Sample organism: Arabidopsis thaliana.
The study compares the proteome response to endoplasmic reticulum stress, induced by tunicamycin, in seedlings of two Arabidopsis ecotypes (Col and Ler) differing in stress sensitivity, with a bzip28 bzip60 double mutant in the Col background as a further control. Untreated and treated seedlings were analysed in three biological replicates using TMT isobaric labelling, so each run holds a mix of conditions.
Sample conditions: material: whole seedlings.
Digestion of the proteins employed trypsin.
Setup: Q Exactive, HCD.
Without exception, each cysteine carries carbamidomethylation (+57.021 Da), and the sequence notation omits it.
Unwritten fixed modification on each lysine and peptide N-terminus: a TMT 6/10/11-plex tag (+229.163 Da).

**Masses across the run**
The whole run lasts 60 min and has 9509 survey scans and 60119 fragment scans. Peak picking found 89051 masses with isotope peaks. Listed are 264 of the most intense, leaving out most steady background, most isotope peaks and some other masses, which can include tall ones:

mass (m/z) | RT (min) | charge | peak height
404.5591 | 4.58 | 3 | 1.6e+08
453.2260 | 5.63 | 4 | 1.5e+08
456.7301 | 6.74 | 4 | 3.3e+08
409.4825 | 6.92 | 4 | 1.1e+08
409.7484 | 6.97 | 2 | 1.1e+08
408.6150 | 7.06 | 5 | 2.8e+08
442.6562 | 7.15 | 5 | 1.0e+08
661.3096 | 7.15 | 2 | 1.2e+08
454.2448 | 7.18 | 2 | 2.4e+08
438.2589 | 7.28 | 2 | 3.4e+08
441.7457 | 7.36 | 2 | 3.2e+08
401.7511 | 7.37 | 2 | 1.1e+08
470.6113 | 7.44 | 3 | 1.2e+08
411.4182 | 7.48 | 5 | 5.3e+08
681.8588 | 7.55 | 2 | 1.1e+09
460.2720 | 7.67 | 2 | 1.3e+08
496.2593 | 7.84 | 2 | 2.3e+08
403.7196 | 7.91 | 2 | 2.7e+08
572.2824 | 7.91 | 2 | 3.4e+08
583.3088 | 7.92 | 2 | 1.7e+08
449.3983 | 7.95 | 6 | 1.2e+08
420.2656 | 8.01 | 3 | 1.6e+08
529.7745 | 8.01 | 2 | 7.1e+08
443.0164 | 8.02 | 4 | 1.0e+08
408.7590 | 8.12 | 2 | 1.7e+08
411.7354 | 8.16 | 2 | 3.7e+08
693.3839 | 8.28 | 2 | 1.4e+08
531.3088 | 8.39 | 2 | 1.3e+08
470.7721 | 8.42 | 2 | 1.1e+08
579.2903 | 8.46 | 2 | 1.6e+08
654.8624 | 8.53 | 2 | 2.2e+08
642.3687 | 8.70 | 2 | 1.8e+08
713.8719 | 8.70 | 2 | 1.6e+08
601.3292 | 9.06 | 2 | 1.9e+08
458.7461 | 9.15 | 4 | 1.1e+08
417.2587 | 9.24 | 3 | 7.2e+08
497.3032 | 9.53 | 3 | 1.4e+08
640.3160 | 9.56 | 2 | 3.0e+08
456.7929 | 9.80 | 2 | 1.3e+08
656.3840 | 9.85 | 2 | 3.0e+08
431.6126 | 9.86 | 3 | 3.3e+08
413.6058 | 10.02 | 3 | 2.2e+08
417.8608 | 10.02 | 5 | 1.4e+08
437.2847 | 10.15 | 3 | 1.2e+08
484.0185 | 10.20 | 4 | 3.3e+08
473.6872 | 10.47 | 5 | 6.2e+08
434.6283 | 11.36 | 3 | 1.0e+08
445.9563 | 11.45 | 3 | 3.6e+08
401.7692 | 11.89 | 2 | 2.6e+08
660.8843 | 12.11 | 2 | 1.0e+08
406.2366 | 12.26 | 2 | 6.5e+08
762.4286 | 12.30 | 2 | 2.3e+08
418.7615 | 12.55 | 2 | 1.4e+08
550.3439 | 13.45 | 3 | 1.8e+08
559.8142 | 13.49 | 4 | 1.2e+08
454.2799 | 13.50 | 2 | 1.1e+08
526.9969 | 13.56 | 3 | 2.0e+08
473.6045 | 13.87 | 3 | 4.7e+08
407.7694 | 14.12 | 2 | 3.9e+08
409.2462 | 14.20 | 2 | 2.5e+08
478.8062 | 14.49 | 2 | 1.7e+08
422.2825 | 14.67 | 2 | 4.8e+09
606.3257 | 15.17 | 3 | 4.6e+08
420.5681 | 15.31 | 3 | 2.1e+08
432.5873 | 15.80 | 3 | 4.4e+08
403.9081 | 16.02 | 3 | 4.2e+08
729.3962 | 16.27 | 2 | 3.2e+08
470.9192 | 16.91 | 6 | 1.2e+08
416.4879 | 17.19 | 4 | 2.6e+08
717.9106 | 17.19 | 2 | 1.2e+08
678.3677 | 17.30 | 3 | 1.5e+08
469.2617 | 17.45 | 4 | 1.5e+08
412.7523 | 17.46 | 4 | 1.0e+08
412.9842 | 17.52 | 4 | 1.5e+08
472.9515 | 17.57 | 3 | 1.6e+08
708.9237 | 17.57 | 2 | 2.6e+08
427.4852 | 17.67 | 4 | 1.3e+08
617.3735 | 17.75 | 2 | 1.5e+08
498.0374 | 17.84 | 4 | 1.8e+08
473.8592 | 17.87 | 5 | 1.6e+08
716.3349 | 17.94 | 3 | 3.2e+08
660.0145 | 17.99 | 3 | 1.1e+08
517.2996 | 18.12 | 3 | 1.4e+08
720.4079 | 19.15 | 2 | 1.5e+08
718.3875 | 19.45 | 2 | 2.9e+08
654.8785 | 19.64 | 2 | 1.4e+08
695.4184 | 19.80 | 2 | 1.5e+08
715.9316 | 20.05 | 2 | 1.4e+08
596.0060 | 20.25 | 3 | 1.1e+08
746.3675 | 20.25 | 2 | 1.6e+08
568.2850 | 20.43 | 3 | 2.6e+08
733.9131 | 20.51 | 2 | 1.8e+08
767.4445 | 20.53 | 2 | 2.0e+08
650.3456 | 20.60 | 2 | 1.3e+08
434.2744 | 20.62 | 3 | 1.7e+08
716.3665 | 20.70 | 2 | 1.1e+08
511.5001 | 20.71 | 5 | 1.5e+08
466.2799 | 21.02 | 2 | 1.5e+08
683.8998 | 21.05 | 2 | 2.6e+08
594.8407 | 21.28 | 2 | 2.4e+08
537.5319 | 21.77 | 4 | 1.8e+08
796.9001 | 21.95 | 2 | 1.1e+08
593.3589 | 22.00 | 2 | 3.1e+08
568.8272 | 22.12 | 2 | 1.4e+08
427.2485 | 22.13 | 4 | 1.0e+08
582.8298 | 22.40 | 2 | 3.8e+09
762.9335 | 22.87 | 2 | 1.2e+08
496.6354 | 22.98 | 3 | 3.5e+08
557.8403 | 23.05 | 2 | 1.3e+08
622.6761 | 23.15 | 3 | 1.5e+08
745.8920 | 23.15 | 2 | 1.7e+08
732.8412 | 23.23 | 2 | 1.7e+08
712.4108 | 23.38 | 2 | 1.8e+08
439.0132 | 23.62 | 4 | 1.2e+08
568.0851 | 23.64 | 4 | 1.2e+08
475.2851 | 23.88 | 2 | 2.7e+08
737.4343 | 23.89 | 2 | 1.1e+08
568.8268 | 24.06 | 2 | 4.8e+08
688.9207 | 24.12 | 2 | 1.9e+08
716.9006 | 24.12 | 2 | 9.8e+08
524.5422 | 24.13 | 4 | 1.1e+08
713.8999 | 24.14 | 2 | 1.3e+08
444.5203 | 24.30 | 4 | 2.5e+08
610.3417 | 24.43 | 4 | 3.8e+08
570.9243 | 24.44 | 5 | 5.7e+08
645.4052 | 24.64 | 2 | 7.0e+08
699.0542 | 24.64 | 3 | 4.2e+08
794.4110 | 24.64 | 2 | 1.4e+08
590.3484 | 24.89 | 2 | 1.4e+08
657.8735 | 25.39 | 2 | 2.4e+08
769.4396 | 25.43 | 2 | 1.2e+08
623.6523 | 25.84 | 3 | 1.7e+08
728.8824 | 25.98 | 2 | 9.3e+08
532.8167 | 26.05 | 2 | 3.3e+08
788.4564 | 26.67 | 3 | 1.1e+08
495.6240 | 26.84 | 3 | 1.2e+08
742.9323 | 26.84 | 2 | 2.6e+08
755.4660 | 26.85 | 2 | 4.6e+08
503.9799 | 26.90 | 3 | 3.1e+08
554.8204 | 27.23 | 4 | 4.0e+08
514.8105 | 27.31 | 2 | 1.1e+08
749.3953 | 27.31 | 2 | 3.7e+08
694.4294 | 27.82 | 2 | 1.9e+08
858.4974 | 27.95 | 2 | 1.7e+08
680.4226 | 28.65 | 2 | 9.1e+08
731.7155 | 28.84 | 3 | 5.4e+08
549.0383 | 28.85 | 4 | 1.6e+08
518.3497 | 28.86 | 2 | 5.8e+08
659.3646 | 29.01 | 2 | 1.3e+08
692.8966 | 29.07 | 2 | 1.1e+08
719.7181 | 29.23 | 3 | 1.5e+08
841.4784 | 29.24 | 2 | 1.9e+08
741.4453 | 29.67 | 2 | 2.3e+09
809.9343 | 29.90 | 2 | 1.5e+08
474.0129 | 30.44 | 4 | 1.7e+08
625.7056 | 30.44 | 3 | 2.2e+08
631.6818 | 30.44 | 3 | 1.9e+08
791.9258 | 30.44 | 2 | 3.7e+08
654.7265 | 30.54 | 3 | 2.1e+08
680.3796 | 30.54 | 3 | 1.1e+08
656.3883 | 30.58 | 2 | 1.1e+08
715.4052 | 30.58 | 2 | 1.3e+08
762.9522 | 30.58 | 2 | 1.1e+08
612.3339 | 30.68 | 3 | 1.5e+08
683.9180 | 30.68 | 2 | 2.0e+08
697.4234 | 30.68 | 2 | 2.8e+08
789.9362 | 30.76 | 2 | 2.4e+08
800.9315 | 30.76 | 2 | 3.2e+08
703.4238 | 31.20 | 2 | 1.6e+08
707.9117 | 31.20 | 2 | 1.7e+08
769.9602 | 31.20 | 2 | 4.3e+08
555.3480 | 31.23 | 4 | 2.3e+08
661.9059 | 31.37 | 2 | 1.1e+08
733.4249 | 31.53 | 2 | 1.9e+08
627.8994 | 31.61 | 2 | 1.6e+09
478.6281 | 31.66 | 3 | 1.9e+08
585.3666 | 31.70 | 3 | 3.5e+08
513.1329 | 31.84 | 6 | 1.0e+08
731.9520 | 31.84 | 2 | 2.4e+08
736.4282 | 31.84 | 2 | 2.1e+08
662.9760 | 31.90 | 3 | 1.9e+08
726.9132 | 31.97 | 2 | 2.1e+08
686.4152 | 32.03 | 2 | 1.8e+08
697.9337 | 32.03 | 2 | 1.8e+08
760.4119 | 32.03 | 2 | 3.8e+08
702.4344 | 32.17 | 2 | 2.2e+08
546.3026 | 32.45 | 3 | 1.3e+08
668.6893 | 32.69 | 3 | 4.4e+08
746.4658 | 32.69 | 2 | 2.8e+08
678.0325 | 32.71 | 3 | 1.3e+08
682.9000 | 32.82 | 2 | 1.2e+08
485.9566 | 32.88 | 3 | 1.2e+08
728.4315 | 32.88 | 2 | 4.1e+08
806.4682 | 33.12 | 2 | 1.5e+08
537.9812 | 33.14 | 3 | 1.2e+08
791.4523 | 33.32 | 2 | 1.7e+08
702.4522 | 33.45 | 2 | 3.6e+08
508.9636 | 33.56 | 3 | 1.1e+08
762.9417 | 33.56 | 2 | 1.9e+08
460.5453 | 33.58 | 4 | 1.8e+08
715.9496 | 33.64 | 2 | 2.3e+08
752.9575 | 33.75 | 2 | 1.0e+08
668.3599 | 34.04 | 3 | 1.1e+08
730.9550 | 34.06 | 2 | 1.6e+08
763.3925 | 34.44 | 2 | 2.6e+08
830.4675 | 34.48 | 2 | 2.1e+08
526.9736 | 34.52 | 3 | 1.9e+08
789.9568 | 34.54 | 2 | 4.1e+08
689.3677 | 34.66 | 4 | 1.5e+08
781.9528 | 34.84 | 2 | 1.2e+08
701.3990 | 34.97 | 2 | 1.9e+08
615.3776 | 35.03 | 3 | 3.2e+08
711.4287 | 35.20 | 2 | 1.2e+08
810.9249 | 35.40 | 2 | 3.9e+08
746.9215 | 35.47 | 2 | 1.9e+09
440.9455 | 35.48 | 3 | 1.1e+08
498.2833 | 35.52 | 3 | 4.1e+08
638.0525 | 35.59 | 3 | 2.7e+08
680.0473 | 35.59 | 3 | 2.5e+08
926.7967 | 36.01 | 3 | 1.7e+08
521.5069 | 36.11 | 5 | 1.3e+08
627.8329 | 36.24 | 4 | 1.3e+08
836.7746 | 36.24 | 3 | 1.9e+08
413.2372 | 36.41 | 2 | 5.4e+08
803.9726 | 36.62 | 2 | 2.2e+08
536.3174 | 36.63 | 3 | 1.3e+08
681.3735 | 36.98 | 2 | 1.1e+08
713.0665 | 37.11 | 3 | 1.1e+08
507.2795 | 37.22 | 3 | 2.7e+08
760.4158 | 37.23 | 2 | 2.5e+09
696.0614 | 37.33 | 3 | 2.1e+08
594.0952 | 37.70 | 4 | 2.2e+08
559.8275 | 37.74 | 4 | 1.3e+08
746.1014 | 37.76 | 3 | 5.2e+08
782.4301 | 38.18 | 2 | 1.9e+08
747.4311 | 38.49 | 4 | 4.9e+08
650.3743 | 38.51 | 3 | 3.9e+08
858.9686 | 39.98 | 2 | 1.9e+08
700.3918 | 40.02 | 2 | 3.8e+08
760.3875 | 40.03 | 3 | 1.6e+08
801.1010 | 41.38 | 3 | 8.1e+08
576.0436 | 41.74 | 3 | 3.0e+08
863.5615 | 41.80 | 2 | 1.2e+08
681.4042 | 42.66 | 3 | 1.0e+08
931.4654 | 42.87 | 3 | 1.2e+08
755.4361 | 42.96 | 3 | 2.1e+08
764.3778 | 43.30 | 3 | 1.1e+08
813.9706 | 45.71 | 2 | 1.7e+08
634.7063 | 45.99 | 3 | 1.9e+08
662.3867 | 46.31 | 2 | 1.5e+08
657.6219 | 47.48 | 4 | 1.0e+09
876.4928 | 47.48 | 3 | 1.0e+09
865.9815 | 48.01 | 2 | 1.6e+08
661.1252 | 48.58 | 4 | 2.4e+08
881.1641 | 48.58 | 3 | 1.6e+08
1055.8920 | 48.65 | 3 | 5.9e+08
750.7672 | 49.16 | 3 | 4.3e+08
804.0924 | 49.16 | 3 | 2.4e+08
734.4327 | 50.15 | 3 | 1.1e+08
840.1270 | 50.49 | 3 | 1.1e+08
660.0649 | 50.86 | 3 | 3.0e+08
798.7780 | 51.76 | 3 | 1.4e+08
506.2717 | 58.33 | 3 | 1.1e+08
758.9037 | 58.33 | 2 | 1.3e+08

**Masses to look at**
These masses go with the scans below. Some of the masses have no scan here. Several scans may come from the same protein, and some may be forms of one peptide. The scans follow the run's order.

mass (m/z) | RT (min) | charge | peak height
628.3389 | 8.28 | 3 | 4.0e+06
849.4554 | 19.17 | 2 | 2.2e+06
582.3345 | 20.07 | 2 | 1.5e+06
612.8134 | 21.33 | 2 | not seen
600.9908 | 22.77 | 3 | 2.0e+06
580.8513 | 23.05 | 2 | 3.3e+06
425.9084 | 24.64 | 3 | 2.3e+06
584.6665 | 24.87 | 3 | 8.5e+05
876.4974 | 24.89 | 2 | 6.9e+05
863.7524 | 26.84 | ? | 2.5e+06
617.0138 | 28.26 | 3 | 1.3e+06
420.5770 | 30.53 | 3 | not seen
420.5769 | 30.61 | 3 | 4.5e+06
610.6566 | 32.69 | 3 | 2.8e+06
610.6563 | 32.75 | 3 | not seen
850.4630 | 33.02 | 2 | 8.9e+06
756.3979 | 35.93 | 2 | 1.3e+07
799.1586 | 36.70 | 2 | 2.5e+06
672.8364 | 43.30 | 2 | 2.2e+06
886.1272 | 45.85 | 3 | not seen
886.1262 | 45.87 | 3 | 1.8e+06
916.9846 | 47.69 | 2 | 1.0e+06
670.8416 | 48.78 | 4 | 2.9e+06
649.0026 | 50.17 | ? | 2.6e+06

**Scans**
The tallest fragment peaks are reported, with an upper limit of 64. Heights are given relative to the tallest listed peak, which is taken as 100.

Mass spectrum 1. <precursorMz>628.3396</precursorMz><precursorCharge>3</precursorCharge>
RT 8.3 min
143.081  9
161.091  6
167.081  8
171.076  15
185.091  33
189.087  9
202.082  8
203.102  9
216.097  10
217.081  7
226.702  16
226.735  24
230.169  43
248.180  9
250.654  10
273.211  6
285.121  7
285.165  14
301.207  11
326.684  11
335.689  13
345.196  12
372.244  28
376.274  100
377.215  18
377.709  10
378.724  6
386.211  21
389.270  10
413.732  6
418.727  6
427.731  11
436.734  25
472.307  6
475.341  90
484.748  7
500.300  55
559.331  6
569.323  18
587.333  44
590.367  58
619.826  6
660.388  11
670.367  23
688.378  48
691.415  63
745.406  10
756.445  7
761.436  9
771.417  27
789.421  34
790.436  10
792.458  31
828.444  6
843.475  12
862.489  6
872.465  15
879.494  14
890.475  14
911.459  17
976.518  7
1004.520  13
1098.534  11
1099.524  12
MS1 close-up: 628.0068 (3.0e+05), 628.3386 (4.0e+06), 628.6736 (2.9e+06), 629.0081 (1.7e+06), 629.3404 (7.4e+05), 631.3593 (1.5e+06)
What each peak is: {"y(1) +K": 376.274, "y(2) +V": 475.341, "y(3) +D": 590.367, "y(4) +T": 691.415, "y(5) +T": 792.458, "y(6) +S": 879.494, "b(1) +A": 301.207, "b(2) +A": 372.244, "b(3) +Q": 500.300, "b(4) +S": 587.333, "b(5) +T": 688.378, "b(6) +T": 789.421, "b(7) +T": 890.475, "b(8) +N": 1004.520, "y(7)-NH3": 976.518, "b(4)-H2O": 569.323, "b(5)-H2O": 670.367, "b(6)-H2O": 771.417, "b(7)-H2O": 872.465, "a(1)": 273.211, "a(3)": 472.307, "a(4)": 559.331, "a(5)": 660.388, "a(6)": 761.436, "a(7)": 862.489, "int(ST-CO)": 161.091, "int(ST-H2O)": 171.076, "int(TT-H2O)": 185.091, "int(ST)": 189.087, "int(NS)": 202.082, "int(TT)": 203.102, "int(QS)": 216.097, "int(TD)": 217.081, "cleaved tag": 230.169, "b(6) M+1": 790.436}
Assignment: AAQSTTTNSTTDVK
Match probability: 0.99
From: Clustered mitochondria protein homolog (AT9943_LOCUS13402, A0A7G2EQQ3)

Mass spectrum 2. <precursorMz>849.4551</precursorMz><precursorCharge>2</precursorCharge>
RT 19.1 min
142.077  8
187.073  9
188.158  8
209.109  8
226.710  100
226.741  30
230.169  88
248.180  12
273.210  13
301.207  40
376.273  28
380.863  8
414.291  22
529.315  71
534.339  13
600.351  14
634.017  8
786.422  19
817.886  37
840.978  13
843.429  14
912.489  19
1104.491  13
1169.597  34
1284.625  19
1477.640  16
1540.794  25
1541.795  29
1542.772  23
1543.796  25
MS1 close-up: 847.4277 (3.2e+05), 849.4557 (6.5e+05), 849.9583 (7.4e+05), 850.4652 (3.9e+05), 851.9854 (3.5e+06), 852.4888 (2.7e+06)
What each peak is: {"y(1) +K": 376.273, "y(3) +SA": 534.339, "y(7)": 912.489, "y(10) +AGE": 1169.597, "y(11) +D": 1284.625, "b(1) +A": 301.207, "b(2) +L": 414.291, "b(3) +D": 529.315, "b(4) +A": 600.351, "b(6) +GE": 786.422, "b(7) +G": 843.429, "a(1)": 273.210, "int(DA)": 187.073, "cleaved tag": 230.169}
Assignment: ALDAGEGFSSSAK
Match probability: 0.99
From: Protein ROOT HAIR DEFECTIVE 3 (RHD3, P93042)

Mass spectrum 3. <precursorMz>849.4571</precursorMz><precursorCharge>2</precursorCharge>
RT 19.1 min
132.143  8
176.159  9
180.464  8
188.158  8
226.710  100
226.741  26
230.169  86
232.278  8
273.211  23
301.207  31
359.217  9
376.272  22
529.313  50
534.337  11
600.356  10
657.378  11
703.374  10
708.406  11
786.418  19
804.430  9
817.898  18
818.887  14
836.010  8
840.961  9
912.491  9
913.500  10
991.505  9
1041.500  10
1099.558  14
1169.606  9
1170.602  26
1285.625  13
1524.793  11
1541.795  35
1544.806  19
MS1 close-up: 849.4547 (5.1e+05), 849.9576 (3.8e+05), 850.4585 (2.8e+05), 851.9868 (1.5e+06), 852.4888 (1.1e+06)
Same precursor as scan 2 and at about the same time. Recurring here: scan 2's b(1), b(3), b(4), b(6), y(1), y(3), y(7) and y(10).
What each peak is: {"y(1) +K": 376.272, "y(3) +SA": 534.337, "y(5) +SS": 708.406, "y(7) +GF": 912.491, "y(10) +AGE": 1169.606, "b(1) +A": 301.207, "b(3) +LD": 529.313, "b(4) +A": 600.356, "b(5) +G": 657.378, "b(6) +E": 786.418, "a(1)": 273.211, "precursor-NH3^2+": 840.961, "cleaved tag": 230.169, "y(7) M+1": 913.500}
Assignment: ALDAGEGFSSSAK
Match probability: 0.99
From: Protein ROOT HAIR DEFECTIVE 3 (RHD3, P93042)

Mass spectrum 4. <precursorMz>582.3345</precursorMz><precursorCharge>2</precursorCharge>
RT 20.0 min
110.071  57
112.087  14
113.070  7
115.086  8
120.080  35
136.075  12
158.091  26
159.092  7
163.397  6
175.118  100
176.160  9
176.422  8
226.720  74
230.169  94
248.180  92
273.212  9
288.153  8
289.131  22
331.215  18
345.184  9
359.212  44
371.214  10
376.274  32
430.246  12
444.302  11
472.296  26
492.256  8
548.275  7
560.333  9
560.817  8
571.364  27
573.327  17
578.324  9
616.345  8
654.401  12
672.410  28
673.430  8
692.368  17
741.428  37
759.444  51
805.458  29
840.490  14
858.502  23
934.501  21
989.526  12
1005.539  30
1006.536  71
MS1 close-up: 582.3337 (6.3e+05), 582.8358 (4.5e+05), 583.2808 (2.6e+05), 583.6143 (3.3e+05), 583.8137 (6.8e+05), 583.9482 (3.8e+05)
What each peak is: {"y(1) +R": 175.118, "y(4) +SVM": 492.256, "y(6) +VT": 692.368, "y(7) +I": 805.458, "b(1) +E": 359.212, "b(2) +I": 472.296, "b(3) +V": 571.364, "b(4) +T": 672.410, "b(5) +S": 759.444, "b(6) +V": 858.502, "y(1)-NH3": 158.091, "y(2)-NH3": 289.131, "y(5)-H2O^2+": 288.153, "b(4)-H2O": 654.401, "b(5)-H2O": 741.428, "a(1)": 331.215, "a(2)": 444.302, "precursor-H2O^2+": 573.327, "imm. R-NH3": 112.087, "cleaved tag": 230.169, "y(1)-NH3 M+1": 159.092}
Assignment: EIVTSVMR
Match probability: 0.99
From: F-box protein At3g58530 (At3g58530, Q8LB33)

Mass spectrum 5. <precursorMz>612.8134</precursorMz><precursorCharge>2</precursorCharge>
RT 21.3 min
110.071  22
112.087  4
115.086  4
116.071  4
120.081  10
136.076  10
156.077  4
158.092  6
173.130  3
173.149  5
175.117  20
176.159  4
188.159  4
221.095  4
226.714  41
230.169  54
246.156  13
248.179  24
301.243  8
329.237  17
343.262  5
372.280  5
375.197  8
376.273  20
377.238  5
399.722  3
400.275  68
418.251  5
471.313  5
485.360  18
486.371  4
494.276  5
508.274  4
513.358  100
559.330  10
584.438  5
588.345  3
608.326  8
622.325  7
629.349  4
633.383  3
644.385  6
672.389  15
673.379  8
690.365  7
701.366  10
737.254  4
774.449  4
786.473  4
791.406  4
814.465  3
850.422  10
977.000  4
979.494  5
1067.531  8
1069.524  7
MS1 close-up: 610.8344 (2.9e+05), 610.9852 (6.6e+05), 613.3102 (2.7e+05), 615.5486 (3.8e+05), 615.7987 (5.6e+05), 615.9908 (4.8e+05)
What each peak is: {"y(1) +R": 175.117, "y(2) +A": 246.156, "y(3) +E": 375.197, "b(1) +F": 377.238, "b(2) +M": 508.274, "b(3) +N": 622.325, "b(5) +ID": 850.422, "b(6) +E": 979.494, "y(1)-NH3": 158.092, "imm. R-NH3": 112.087, "imm. F": 120.081, "cleaved tag": 230.169}
Assignment: FMNIDEAR
Match probability: 0.90
From: Putative transcription elongation factor SPT5 homolog 1 (At4g08350, Q9STN3) (or a close relative)

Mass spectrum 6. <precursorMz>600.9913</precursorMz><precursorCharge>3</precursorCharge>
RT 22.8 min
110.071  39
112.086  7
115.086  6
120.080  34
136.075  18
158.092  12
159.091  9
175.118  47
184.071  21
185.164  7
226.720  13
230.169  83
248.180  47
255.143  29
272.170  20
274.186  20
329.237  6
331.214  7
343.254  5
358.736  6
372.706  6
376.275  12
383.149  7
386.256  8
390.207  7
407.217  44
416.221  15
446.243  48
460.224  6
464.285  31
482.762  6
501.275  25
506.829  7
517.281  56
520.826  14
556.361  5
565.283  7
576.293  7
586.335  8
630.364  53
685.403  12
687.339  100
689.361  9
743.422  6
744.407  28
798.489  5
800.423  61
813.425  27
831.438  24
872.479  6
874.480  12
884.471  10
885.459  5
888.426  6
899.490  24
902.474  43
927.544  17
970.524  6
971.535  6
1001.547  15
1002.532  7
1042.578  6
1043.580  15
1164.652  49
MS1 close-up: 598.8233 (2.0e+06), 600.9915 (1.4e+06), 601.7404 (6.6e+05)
What each peak is: {"y(1) +R": 175.118, "y(2) +P": 272.170, "y(4) +TQ": 501.275, "y(6) +GE": 687.339, "y(7) +L": 800.423, "y(8) +V": 899.490, "y(9) +A": 970.524, "b(1) +T": 331.214, "b(2) +N[+0.9840]": 446.243, "b(3) +A": 517.281, "b(4) +L": 630.364, "b(5) +N": 744.407, "b(6) +S": 831.438, "b(7) +A": 902.474, "b(8) +V": 1001.547, "y(1)-NH3": 158.092, "y(2)-NH3": 255.143, "b(6)-H2O": 813.425, "b(7)-H2O": 884.471, "a(7)": 874.480, "imm. R-NH3": 112.086, "cleaved tag": 230.169, "b(7)-H2O M+1": 885.459, "y(9) M+1": 971.535}
Assignment: TN[+0.9840]ALNSAVLGETQPR
Match probability: 0.99
From: Clustered mitochondria protein homolog (AT9943_LOCUS13402, A0A7G2EQQ3)

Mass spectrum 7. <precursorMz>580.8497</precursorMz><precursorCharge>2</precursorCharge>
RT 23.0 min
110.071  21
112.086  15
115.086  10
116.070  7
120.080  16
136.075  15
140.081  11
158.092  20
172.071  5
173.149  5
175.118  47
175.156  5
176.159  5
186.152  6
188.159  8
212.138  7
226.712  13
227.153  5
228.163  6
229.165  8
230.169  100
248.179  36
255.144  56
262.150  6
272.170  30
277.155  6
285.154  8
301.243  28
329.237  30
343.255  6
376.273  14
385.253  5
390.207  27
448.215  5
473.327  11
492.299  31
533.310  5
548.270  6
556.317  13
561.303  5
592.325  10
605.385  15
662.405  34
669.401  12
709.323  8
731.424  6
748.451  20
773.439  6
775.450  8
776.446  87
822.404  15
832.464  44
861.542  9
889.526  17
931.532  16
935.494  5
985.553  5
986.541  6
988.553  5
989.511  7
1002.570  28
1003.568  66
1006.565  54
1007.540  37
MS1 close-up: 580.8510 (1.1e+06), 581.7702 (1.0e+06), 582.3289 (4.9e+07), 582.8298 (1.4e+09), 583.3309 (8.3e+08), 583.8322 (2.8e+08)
What each peak is: {"y(1) +R": 175.118, "y(2) +P": 272.170, "y(3) +I": 385.253, "y(5) +GN": 556.317, "y(6) +I": 669.401, "y(7) +Y": 832.464, "b(1) +V": 329.237, "b(2) +Y": 492.299, "b(3) +I": 605.385, "b(4) +G": 662.405, "b(5) +N": 776.446, "b(6) +I": 889.526, "y(1)-NH3": 158.092, "y(2)-NH3": 255.144, "a(1)": 301.243, "a(5)": 748.451, "a(6)": 861.542, "int(GN)": 172.071, "int(YI)": 277.155, "int(IGN)": 285.154, "int(YIGN)": 448.215, "imm. R-NH3": 112.086, "imm. Y": 136.075, "cleaved tag": 230.169}
Assignment: VYIGNIPR
Match probability: 0.99
From: Clustered mitochondria protein homolog (AT9943_LOCUS13402, A0A7G2EQQ3)

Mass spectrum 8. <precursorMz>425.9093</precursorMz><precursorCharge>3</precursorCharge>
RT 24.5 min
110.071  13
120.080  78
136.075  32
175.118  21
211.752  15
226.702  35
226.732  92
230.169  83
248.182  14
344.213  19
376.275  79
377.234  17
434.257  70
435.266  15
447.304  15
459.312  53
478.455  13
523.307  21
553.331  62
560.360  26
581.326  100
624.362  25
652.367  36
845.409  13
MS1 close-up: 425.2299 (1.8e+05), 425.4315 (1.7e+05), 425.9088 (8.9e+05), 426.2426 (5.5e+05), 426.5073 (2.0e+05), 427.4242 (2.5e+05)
What each peak is: {"y(1) +K": 376.275, "y(2) +M[+15.9949]": 523.307, "y(3) +T": 624.362, "b(1) +F": 377.234, "b(2) +G": 434.257, "b(3) +F": 581.326, "b(4) +A": 652.367, "y(2)-CH4SO": 459.312, "y(3)-CH4SO": 560.360, "a(3)": 553.331, "imm. F": 120.080, "cleaved tag": 230.169, "b(2) M+1": 435.266}
Assignment: FGFATM[+15.9949]K
Match probability: 0.99
From: Clustered mitochondria protein homolog (AT9943_LOCUS13402, A0A7G2EQQ3)

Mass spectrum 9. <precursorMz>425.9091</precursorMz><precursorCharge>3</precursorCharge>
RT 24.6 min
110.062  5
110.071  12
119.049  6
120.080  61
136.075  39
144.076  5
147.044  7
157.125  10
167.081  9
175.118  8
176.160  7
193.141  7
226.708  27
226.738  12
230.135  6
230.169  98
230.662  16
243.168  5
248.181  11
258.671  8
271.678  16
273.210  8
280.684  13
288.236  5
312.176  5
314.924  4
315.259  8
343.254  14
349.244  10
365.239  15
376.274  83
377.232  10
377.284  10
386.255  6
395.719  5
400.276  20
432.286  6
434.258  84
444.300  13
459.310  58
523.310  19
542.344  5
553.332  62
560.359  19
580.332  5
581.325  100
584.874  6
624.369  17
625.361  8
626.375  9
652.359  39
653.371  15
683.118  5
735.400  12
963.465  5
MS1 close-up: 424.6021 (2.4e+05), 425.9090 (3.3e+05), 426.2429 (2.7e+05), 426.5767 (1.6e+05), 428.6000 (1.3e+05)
Same precursor as scan 8 and at about the same time. The peaks in common include that scan's b(1), b(2), b(3), b(4), y(1), y(2) and y(3).
What each peak is: {"y(1) +K": 376.274, "y(2) +M[+15.9949]": 523.310, "y(3) +T": 624.369, "b(1) +F": 377.232, "b(2) +G": 434.258, "b(3) +F": 581.325, "b(4) +A": 652.359, "y(2)-CH4SO": 459.310, "y(3)-CH4SO": 560.359, "b(5)-H2O": 735.400, "a(1)": 349.244, "a(3)": 553.332, "imm. F": 120.080, "cleaved tag": 230.169, "y(1) M+1": 377.284, "b(4) M+1": 653.371}
Assignment: FGFATM[+15.9949]K
Match probability: 0.99
From: Clustered mitochondria protein homolog (AT9943_LOCUS13402, A0A7G2EQQ3)

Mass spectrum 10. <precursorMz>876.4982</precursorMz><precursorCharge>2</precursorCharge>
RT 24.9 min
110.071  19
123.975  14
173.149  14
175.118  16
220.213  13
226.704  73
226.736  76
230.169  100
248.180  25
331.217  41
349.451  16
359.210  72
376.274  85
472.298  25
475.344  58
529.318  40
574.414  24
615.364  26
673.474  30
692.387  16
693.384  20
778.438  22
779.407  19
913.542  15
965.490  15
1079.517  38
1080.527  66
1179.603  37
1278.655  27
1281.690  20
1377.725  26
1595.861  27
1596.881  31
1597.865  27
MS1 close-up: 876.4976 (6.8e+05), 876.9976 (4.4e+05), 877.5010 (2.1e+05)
What each peak is: {"y(1) +K": 376.274, "y(2) +V": 475.344, "y(3) +V": 574.414, "y(4) +V": 673.474, "b(1) +E": 359.210, "b(2) +I": 472.298, "b(3) +G": 529.318, "b(4) +Y": 692.387, "b(5) +S": 779.407, "b(8) +NAD": 1079.517, "a(1)": 331.217, "cleaved tag": 230.169}
Assignment: EIGYSNADVVVK
Match probability: 0.99
From: Probable inactive shikimate kinase like 2, chloroplastic (SKL2, O82290)

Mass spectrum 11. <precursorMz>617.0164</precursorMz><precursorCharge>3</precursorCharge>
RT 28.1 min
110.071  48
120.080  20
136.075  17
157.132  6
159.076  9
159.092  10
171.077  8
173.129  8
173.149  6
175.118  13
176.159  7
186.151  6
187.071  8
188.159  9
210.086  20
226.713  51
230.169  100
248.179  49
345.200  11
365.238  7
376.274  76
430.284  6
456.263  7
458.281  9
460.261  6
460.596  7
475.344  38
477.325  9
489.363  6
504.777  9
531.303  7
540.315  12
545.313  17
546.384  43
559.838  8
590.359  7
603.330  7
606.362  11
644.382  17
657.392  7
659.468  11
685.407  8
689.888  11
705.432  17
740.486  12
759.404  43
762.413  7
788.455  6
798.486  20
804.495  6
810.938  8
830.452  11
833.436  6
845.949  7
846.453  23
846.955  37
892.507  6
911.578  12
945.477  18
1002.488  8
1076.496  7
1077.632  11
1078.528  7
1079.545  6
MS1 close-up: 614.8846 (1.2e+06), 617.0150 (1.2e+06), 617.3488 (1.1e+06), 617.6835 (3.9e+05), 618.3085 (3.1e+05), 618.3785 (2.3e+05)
What each peak is: {"y(1) +K": 376.274, "y(2) +V": 475.344, "y(3) +A": 546.384, "y(4) +L": 659.468, "y(10)^2+": 603.330, "b(1) +D": 345.200, "b(2) +I": 458.281, "b(3) +S": 545.313, "b(4) +V": 644.382, "b(5) +D": 759.404, "b(6) +A": 830.452, "b(7) +D": 945.477, "b(8) +G": 1002.488, "y(5)-NH3^2+": 365.238, "a(2)": 430.284, "cleaved tag": 230.169}
Assignment: DISVDADGTSLAVK
Match probability: 0.90
From: Probable inactive shikimate kinase like 2, chloroplastic (SKL2, O82290)

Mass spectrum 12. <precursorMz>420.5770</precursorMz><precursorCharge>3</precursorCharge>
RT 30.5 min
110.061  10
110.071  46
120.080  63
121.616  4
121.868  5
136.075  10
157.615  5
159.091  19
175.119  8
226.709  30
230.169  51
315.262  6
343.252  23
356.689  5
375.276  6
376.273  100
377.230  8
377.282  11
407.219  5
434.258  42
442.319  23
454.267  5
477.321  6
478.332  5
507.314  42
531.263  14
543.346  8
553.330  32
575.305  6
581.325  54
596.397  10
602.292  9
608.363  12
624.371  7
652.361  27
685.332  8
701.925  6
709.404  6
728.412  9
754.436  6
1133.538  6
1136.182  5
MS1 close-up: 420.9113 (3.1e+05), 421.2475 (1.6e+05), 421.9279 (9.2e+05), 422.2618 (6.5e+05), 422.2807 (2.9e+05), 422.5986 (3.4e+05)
Compared with scan 9, this peptide measures about 16.00 Da lighter. Shared peaks include scan 9's b(2), b(3), b(4) and y(1). Shifted by that mass: that scan's y(2) to 507.314, y(3) to 608.363.
What each peak is: {"y(1) +K": 376.273, "y(2) +M": 507.314, "y(3) +T": 608.363, "b(2) +FG": 434.258, "b(3) +F": 581.325, "b(4) +A": 652.361, "a(3)": 553.330, "a(4)": 624.371, "imm. F": 120.080, "cleaved tag": 230.169, "y(1) M+1": 377.282}
Assignment: FGFATMK
Match probability: 0.99
From: Clustered mitochondria protein homolog (AT9943_LOCUS13402, A0A7G2EQQ3)

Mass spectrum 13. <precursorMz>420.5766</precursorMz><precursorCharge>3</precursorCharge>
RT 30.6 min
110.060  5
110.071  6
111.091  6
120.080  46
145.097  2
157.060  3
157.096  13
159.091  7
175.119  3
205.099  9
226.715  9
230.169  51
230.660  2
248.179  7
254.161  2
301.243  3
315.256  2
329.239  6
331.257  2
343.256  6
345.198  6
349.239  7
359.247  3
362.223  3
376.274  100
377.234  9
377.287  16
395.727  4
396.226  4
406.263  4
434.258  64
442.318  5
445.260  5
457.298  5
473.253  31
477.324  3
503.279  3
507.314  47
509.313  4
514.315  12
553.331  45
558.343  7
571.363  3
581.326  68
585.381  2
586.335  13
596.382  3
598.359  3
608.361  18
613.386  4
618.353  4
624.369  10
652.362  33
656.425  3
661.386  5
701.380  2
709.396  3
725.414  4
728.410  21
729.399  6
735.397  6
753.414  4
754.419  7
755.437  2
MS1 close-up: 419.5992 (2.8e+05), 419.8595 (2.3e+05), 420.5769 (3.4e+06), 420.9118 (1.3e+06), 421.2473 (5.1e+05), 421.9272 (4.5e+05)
The same precursor as scan 12 and at about the same time. Recurring here: scan 12's b(2), b(3), b(4), y(1), y(2) and y(3).
What each peak is: {"y(1) +K": 376.274, "y(2) +M": 507.314, "y(2)^2+": 254.161, "y(3) +T": 608.361, "b(1) +F": 377.234, "b(2) +G": 434.258, "b(3) +F": 581.326, "b(4) +A": 652.362, "b(5) +T": 753.414, "y(1)-NH3": 359.247, "y(4)-H2O": 661.386, "b(5)-H2O": 735.397, "a(1)": 349.239, "a(2)": 406.263, "a(3)": 553.331, "a(4)": 624.369, "a(5)": 725.414, "int(GF)": 205.099, "imm. F": 120.080, "cleaved tag": 230.169}
Assignment: FGFATMK
Match probability: 0.99
From: Clustered mitochondria protein homolog (AT9943_LOCUS13402, A0A7G2EQQ3)

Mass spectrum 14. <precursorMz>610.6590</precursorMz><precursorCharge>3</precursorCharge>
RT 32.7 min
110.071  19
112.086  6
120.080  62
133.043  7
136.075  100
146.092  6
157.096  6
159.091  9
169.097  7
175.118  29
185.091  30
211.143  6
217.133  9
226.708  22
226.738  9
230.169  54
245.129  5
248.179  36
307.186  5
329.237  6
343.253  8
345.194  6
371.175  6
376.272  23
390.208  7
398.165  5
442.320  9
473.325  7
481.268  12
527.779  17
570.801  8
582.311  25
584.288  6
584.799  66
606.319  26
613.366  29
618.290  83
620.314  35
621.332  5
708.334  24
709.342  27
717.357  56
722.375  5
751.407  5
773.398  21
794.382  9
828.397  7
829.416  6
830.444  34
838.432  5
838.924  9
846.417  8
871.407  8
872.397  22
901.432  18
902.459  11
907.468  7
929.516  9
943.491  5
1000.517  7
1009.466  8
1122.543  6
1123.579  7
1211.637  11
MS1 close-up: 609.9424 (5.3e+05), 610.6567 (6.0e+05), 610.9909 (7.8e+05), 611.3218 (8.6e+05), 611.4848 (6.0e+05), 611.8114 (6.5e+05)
What each peak is: {"y(1) +R": 175.118, "y(5)": 613.366, "y(5)^2+": 307.186, "y(6) +C": 773.398, "y(8) +VQ": 1000.517, "b(1) +D": 345.194, "b(4) +ASD": 618.290, "b(5) +V": 717.357, "b(6) +L": 830.444, "b(7) +V": 929.516, "int(CPL)": 371.175, "imm. R-NH3": 112.086, "imm. C(cam)": 133.043, "cleaved tag": 230.169}
Assignment: DASDVLVQCPLLDR
Match probability: 0.99
From: THUMP domain-containing protein (AXX17_At1g09170, A0A178W959)

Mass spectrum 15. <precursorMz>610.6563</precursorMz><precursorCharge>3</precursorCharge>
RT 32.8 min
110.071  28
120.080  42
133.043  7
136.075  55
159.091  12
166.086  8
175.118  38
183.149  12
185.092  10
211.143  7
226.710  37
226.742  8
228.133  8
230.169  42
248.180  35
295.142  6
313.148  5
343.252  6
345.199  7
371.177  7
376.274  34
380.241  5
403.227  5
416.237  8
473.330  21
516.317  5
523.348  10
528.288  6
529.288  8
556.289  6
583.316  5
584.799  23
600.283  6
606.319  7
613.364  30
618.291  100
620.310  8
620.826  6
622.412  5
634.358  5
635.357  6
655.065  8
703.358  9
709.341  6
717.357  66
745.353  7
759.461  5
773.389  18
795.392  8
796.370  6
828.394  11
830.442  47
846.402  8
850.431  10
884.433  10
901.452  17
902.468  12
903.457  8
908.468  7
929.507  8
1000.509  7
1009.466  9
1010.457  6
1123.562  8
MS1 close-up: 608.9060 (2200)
The same precursor as scan 14 and at about the same time. Recurring here: scan 14's b(4), b(5), b(6), b(7), y(1), y(5), y(6) and y(8).
What each peak is: {"y(1) +R": 175.118, "y(3) +LD": 403.227, "y(4) +L": 516.317, "y(5) +P": 613.364, "y(6) +C": 773.389, "y(7) +Q": 901.452, "y(8) +V": 1000.509, "b(1) +D": 345.199, "b(2) +A": 416.237, "b(4) +SD": 618.291, "b(5) +V": 717.357, "b(6) +L": 830.442, "b(7) +V": 929.507, "y(7)-NH3": 884.433, "b(4)-H2O": 600.283, "int(CPL)": 371.177, "imm. C(cam)": 133.043, "cleaved tag": 230.169, "y(7) M+1": 902.468, "y(7) M+2": 903.457}
Assignment: DASDVLVQCPLLDR
Match probability: 0.99
From: THUMP domain-containing protein (AXX17_At1g09170, A0A178W959)

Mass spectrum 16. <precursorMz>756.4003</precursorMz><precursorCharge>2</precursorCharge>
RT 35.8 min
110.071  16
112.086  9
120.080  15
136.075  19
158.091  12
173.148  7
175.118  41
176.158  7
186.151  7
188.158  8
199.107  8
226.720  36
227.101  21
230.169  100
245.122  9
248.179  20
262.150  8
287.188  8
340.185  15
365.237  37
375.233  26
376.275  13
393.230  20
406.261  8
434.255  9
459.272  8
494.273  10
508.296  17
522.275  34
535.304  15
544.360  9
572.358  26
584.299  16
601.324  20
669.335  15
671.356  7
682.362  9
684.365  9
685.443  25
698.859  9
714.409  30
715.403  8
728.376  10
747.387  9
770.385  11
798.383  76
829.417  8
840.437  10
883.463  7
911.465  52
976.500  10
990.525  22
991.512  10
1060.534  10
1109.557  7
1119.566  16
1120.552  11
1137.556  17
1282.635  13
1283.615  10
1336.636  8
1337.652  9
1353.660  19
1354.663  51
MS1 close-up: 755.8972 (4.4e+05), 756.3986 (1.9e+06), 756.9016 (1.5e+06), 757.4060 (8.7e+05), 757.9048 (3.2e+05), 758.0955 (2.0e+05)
What each peak is: {"y(1) +R": 175.118, "y(2) +S": 262.150, "y(3) +L": 375.233, "y(5) +PE": 601.324, "y(6) +L": 714.409, "y(8) +FE": 990.525, "y(9) +E": 1119.566, "b(1) +Y": 393.230, "b(2) +E": 522.275, "b(3) +F": 669.335, "b(4) +E": 798.383, "b(5) +L": 911.465, "b(7) +PE": 1137.556, "y(1)-NH3": 158.091, "y(2)-NH3": 245.122, "y(5)-NH3": 584.299, "a(1)": 365.237, "a(2)": 494.273, "a(4)": 770.385, "a(5)": 883.463, "a(7)": 1109.557, "precursor-H2O^2+": 747.387, "int(PE-CO)": 199.107, "int(PE)": 227.101, "int(ELP)": 340.185, "imm. R-NH3": 112.086, "imm. F": 120.080, "imm. Y": 136.075, "cleaved tag": 230.169, "y(6) M+1": 715.403, "y(8) M+1": 991.512, "y(9) M+1": 1120.552}
Assignment: YEFELPELSR
Match probability: 0.99
From: Clustered mitochondria protein homolog (AT9943_LOCUS13402, A0A7G2EQQ3)

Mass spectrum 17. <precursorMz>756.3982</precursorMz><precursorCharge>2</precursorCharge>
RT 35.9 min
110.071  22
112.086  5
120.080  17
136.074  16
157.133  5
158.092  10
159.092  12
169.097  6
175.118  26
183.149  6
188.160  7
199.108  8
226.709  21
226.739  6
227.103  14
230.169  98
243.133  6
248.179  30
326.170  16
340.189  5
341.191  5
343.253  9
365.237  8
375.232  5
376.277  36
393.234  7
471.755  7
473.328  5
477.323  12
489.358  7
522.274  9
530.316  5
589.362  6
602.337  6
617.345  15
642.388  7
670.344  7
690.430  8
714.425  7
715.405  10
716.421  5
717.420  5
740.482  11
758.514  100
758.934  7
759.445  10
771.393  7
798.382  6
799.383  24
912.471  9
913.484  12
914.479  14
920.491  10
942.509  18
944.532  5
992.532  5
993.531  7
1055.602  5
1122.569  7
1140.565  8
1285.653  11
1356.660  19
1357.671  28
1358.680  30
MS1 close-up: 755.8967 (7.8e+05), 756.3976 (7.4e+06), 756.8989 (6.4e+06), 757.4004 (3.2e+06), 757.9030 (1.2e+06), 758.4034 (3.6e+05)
The same precursor as scan 16 and at about the same time. The peaks in common include scan 16's b(1), b(2), b(4), y(1) and y(3).
What each peak is: {"y(1) +R": 175.118, "y(3) +LS": 375.232, "b(1) +Y": 393.234, "b(2) +E": 522.274, "b(4) +FE": 798.382, "y(1)-NH3": 158.092, "a(1)": 365.237, "imm. R-NH3": 112.086, "imm. F": 120.080, "imm. Y": 136.074, "cleaved tag": 230.169}
Assignment: YEFELPELSR
Match probability: 0.90
From: Clustered mitochondria protein homolog (AT9943_LOCUS13402, A0A7G2EQQ3)

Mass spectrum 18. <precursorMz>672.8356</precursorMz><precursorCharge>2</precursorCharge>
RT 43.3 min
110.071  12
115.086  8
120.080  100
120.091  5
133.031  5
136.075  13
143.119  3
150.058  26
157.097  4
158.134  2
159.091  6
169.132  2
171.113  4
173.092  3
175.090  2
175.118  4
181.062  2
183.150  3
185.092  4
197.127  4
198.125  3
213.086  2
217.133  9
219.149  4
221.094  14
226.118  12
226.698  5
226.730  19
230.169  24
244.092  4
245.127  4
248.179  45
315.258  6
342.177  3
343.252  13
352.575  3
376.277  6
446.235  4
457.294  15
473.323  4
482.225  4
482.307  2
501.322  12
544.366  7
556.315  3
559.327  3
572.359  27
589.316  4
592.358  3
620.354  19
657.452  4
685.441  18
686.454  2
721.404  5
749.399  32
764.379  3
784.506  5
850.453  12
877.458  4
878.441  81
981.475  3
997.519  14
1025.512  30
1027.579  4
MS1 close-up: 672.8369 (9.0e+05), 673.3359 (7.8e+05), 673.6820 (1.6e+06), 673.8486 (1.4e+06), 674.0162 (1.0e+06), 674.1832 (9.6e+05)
What each peak is: {"y(1) +M": 150.058, "y(2) +A": 221.094, "b(1) +I": 343.252, "b(2) +N": 457.294, "b(3) +Y": 620.354, "b(4) +E": 749.399, "b(5) +E": 878.441, "b(6) +F": 1025.512, "a(1)": 315.258, "a(3)": 592.358, "a(4)": 721.404, "a(5)": 850.453, "a(6)": 997.519, "int(VA-CO)": 143.119, "int(VA)": 171.113, "imm. F": 120.080, "imm. Y": 136.075, "cleaved tag": 230.169}
Assignment: INYEEFVAM
Match probability: 0.99
From: Calcium-dependent protein kinase 3 (CPK3, Q42479) (or a close relative)

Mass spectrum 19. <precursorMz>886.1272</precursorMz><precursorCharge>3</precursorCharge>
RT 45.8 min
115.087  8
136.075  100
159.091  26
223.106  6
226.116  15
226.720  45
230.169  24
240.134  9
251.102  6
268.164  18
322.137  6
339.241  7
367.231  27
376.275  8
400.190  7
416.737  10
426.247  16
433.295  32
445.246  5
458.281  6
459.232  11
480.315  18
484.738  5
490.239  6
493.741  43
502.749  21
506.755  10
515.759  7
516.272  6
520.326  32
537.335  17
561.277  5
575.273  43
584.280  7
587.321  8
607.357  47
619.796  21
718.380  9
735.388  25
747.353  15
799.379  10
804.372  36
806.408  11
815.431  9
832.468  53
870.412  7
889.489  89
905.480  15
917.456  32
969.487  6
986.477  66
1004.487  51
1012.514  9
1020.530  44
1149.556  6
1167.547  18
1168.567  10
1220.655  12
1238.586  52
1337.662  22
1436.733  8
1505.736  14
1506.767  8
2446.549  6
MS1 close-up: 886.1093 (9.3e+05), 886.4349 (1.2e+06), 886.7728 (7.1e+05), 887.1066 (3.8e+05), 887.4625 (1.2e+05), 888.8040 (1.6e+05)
What each peak is: {"y(1) +K": 376.275, "y(2) +G": 433.295, "y(3) +S": 520.326, "y(4) +S": 607.357, "y(6) +PQ": 832.468, "y(6)^2+": 416.737, "y(7) +G": 889.489, "y(7)^2+": 445.246, "y(8) +M": 1020.530, "y(10) +SI": 1220.655, "b(2) +LD": 458.281, "b(3) +E": 587.321, "b(4) +C": 747.353, "b(5) +G": 804.372, "b(6) +L": 917.456, "b(7) +S": 1004.487, "b(8) +Y": 1167.547, "b(9) +A": 1238.586, "b(10) +V": 1337.662, "b(11) +V": 1436.733, "b(7)-H2O": 986.477, "b(12)-H2O": 1505.736, "int(SY-CO)": 223.106, "int(PQ)": 226.116, "int(SY)": 251.102, "int(SYA)": 322.137, "imm. Y": 136.075, "cleaved tag": 230.169, "b(8) M+1": 1168.567}
Assignment: LDECGLSYAVVSIMGPQSSGK
Match probability: 0.99
From: Protein ROOT HAIR DEFECTIVE 3 (RHD3, P93042)

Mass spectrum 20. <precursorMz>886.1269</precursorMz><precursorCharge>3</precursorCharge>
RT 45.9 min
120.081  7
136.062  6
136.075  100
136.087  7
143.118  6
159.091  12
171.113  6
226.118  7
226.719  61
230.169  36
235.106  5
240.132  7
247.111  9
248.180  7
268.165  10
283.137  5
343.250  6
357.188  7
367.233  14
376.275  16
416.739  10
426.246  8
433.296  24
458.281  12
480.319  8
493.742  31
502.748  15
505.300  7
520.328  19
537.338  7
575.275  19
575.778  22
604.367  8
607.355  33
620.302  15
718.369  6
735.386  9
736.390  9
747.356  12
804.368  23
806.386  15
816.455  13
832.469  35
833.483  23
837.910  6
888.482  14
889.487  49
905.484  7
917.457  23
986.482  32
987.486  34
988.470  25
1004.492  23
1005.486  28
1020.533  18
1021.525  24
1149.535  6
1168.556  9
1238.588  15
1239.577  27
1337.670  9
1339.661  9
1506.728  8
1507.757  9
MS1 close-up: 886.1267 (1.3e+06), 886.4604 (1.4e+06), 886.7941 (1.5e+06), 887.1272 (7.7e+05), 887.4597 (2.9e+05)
Same precursor as scan 19 and at about the same time. Shared peaks include that scan's y(1), y(2), y(3), y(4), y(6), y(6)^2+, y(7) and y(8).
What each peak is: {"y(1) +K": 376.275, "y(2) +G": 433.296, "y(3) +S": 520.328, "y(4) +S": 607.355, "y(6) +PQ": 832.469, "y(6)^2+": 416.739, "y(7) +G": 889.487, "y(8) +M": 1020.533, "b(1) +L": 343.250, "b(2) +D": 458.281, "b(4) +EC": 747.356, "b(5) +G": 804.368, "b(6) +L": 917.457, "b(7) +S": 1004.492, "b(9) +YA": 1238.588, "b(10) +V": 1337.670, "b(7)-H2O": 986.482, "b(8)-H2O": 1149.535, "int(GL-CO)": 143.118, "int(GL)": 171.113, "int(PQ)": 226.118, "int(YA)": 235.106, "int(GPQ)": 283.137, "imm. Y": 136.075, "cleaved tag": 230.169, "y(6) M+1": 833.483, "b(7)-H2O M+1": 987.486, "b(7) M+1": 1005.486}
Assignment: LDECGLSYAVVSIMGPQSSGK
Match probability: 0.99
From: Protein ROOT HAIR DEFECTIVE 3 (RHD3, P93042)

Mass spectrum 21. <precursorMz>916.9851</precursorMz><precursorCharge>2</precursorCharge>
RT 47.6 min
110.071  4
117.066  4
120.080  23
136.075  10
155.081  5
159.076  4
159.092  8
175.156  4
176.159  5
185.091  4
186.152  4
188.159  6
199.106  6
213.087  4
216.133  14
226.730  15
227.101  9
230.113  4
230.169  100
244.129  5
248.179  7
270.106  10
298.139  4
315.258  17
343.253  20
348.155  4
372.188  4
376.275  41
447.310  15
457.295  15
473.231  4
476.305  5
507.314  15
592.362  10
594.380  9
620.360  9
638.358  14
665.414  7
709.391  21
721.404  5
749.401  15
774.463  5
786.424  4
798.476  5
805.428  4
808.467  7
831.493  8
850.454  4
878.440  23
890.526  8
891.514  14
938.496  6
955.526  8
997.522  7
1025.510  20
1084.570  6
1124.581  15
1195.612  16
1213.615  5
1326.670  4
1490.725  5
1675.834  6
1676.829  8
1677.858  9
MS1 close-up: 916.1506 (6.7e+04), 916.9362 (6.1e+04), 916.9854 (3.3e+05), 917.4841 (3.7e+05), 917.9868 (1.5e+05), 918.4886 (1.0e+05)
Relative to scan 18, the neutral mass is about 488.30 Da heavier. The peaks in common include that scan's b(1), b(2), b(3), b(4), b(5) and b(6). Shifted by that mass: scan 18's y(1) to 638.358 (y(3) here), y(2) to 709.391 (y(4) here).
What each peak is: {"y(1) +K": 376.275, "y(2) +M": 507.314, "y(3) +M": 638.358, "y(4) +A": 709.391, "y(5) +V": 808.467, "y(6) +F": 955.526, "y(7) +E": 1084.570, "y(8) +E": 1213.615, "y(10) +NY": 1490.725, "b(1) +I": 343.253, "b(2) +N": 457.295, "b(3) +Y": 620.360, "b(4) +E": 749.401, "b(5) +E": 878.440, "b(6) +F": 1025.510, "b(7) +V": 1124.581, "b(8) +A": 1195.612, "b(9) +M": 1326.670, "y(6)-NH3": 938.496, "a(1)": 315.258, "a(3)": 592.362, "a(4)": 721.404, "a(5)": 850.454, "a(6)": 997.522, "imm. F": 120.080, "imm. Y": 136.075, "cleaved tag": 230.169}
Assignment: INYEEFVAMMK
Match probability: 0.99
From: Calcium-dependent protein kinase 3 (CPK3, Q42479)

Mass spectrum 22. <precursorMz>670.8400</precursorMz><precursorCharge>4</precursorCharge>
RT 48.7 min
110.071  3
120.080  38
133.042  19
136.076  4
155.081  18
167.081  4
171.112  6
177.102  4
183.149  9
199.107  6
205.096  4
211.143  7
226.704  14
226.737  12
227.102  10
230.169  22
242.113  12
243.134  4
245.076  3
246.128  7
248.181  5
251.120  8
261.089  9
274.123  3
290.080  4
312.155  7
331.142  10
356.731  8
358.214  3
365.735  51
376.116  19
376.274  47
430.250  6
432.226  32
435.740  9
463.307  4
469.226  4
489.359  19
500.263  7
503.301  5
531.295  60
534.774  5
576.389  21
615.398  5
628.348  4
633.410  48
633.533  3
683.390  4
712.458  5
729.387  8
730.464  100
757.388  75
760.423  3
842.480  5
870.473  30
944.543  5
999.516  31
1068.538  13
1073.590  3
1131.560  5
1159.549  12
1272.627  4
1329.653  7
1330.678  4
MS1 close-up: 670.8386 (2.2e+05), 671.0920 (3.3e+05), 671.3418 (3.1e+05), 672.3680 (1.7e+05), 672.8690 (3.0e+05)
What each peak is: {"y(1) +K": 376.274, "y(2) +L": 489.359, "y(3) +S": 576.389, "y(4) +G": 633.410, "y(5) +P": 730.464, "y(5)^2+": 365.735, "y(8) +EDV": 1073.590, "b(2) +SD": 432.226, "b(3) +V": 531.295, "b(4) +P": 628.348, "b(5) +E": 757.388, "b(6) +L": 870.473, "b(7) +E": 999.516, "b(8) +C": 1159.549, "b(9) +L": 1272.627, "b(10) +G": 1329.653, "y(4)-H2O": 615.398, "y(5)-H2O": 712.458, "y(5)-H2O^2+": 356.731, "a(3)": 503.301, "a(5)": 729.387, "a(6)": 842.480, "a(8)": 1131.560, "int(PG)": 155.081, "int(LG)": 171.112, "int(GF-CO)": 177.102, "int(PE-CO)": 199.107, "int(GF)": 205.096, "int(PE)": 227.102, "int(PGS)": 242.113, "int(EL)": 243.134, "int(ED)": 245.076, "int(CL-CO)": 246.128, "int(ME)": 261.089, "int(CL)": 274.123, "int(EC)": 290.080, "int(DVP)": 312.155, "int(CLG)": 331.142, "int(MED)": 376.116, "int(PELE)": 469.226, "imm. F": 120.080, "imm. C(cam)": 133.042, "cleaved tag": 230.169, "b(10) M+1": 1330.678}
Assignment: SDVPELECLGFMEDVPGSLK
Match probability: 0.99
From: Clustered mitochondria protein homolog (AT9943_LOCUS13402, A0A7G2EQQ3)

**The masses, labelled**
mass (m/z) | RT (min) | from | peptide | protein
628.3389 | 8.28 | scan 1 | AAQSTTTNSTTDVK | Clustered mitochondria protein homolog (A0A7G2EQQ3)
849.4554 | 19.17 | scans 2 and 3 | ALDAGEGFSSSAK | RHD3
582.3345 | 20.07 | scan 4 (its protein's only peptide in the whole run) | EIVTSVMR | At3g58530 (rests on one peptide)
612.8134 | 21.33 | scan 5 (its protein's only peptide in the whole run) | FMNIDEAR | At4g08350 (or a close relative) (rests on one peptide)
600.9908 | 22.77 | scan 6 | TN[+0.9840]ALNSAVLGETQPR | Clustered mitochondria protein homolog (A0A7G2EQQ3)
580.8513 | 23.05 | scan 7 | VYIGNIPR | Clustered mitochondria protein homolog (A0A7G2EQQ3)
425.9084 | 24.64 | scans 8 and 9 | FGFATM[+15.9949]K | Clustered mitochondria protein homolog (A0A7G2EQQ3)
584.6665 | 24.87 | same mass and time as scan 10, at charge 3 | EIGYSNADVVVK | SKL2
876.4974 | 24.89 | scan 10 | EIGYSNADVVVK | SKL2
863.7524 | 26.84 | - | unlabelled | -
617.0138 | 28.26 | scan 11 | DISVDADGTSLAVK | SKL2
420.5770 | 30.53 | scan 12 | FGFATMK | Clustered mitochondria protein homolog (A0A7G2EQQ3)
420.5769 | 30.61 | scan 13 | FGFATMK | Clustered mitochondria protein homolog (A0A7G2EQQ3)
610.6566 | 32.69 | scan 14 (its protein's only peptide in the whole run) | DASDVLVQCPLLDR | THUMP domain-containing protein (A0A178W959) (rests on one peptide)
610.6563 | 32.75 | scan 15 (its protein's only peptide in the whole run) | DASDVLVQCPLLDR | THUMP domain-containing protein (A0A178W959) (rests on one peptide)
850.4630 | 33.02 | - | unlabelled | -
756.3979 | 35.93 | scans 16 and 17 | YEFELPELSR | Clustered mitochondria protein homolog (A0A7G2EQQ3)
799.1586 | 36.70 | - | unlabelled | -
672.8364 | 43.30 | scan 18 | INYEEFVAM | CPK3 (or a close relative)
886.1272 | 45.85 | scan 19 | LDECGLSYAVVSIMGPQSSGK | RHD3
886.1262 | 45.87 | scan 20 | LDECGLSYAVVSIMGPQSSGK | RHD3
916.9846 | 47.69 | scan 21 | INYEEFVAMMK | CPK3
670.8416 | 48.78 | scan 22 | SDVPELECLGFMEDVPGSLK | Clustered mitochondria protein homolog (A0A7G2EQQ3)
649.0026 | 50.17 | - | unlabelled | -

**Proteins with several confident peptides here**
- Scans 1, 6, 7, 8, 9, 12, 13, 16, 17 and 22: 6 peptides of Clustered mitochondria protein homolog (AT9943_LOCUS13402, A0A7G2EQQ3). These scans cover residues 13-26, 264-283, 983-992, 1286-1300, 1459-1466 and 1500-1506 of its 1634 residues.
- Scans 2, 3, 19 and 20: 2 peptides of Protein ROOT HAIR DEFECTIVE 3 (RHD3, P93042). These scans cover residues 30-50 and 389-401 of its 802 residues.
- Scans 10 and 11: 2 peptides of Probable inactive shikimate kinase like 2, chloroplastic (SKL2, O82290). These scans cover residues 105-118 and 309-320 of its 387 residues.
- Scans 18 and 21: 2 peptides of Calcium-dependent protein kinase 3 (CPK3, Q42479). These scans cover residues 506-516 of its 529 residues. 1 of the peptides could also come from a close relative.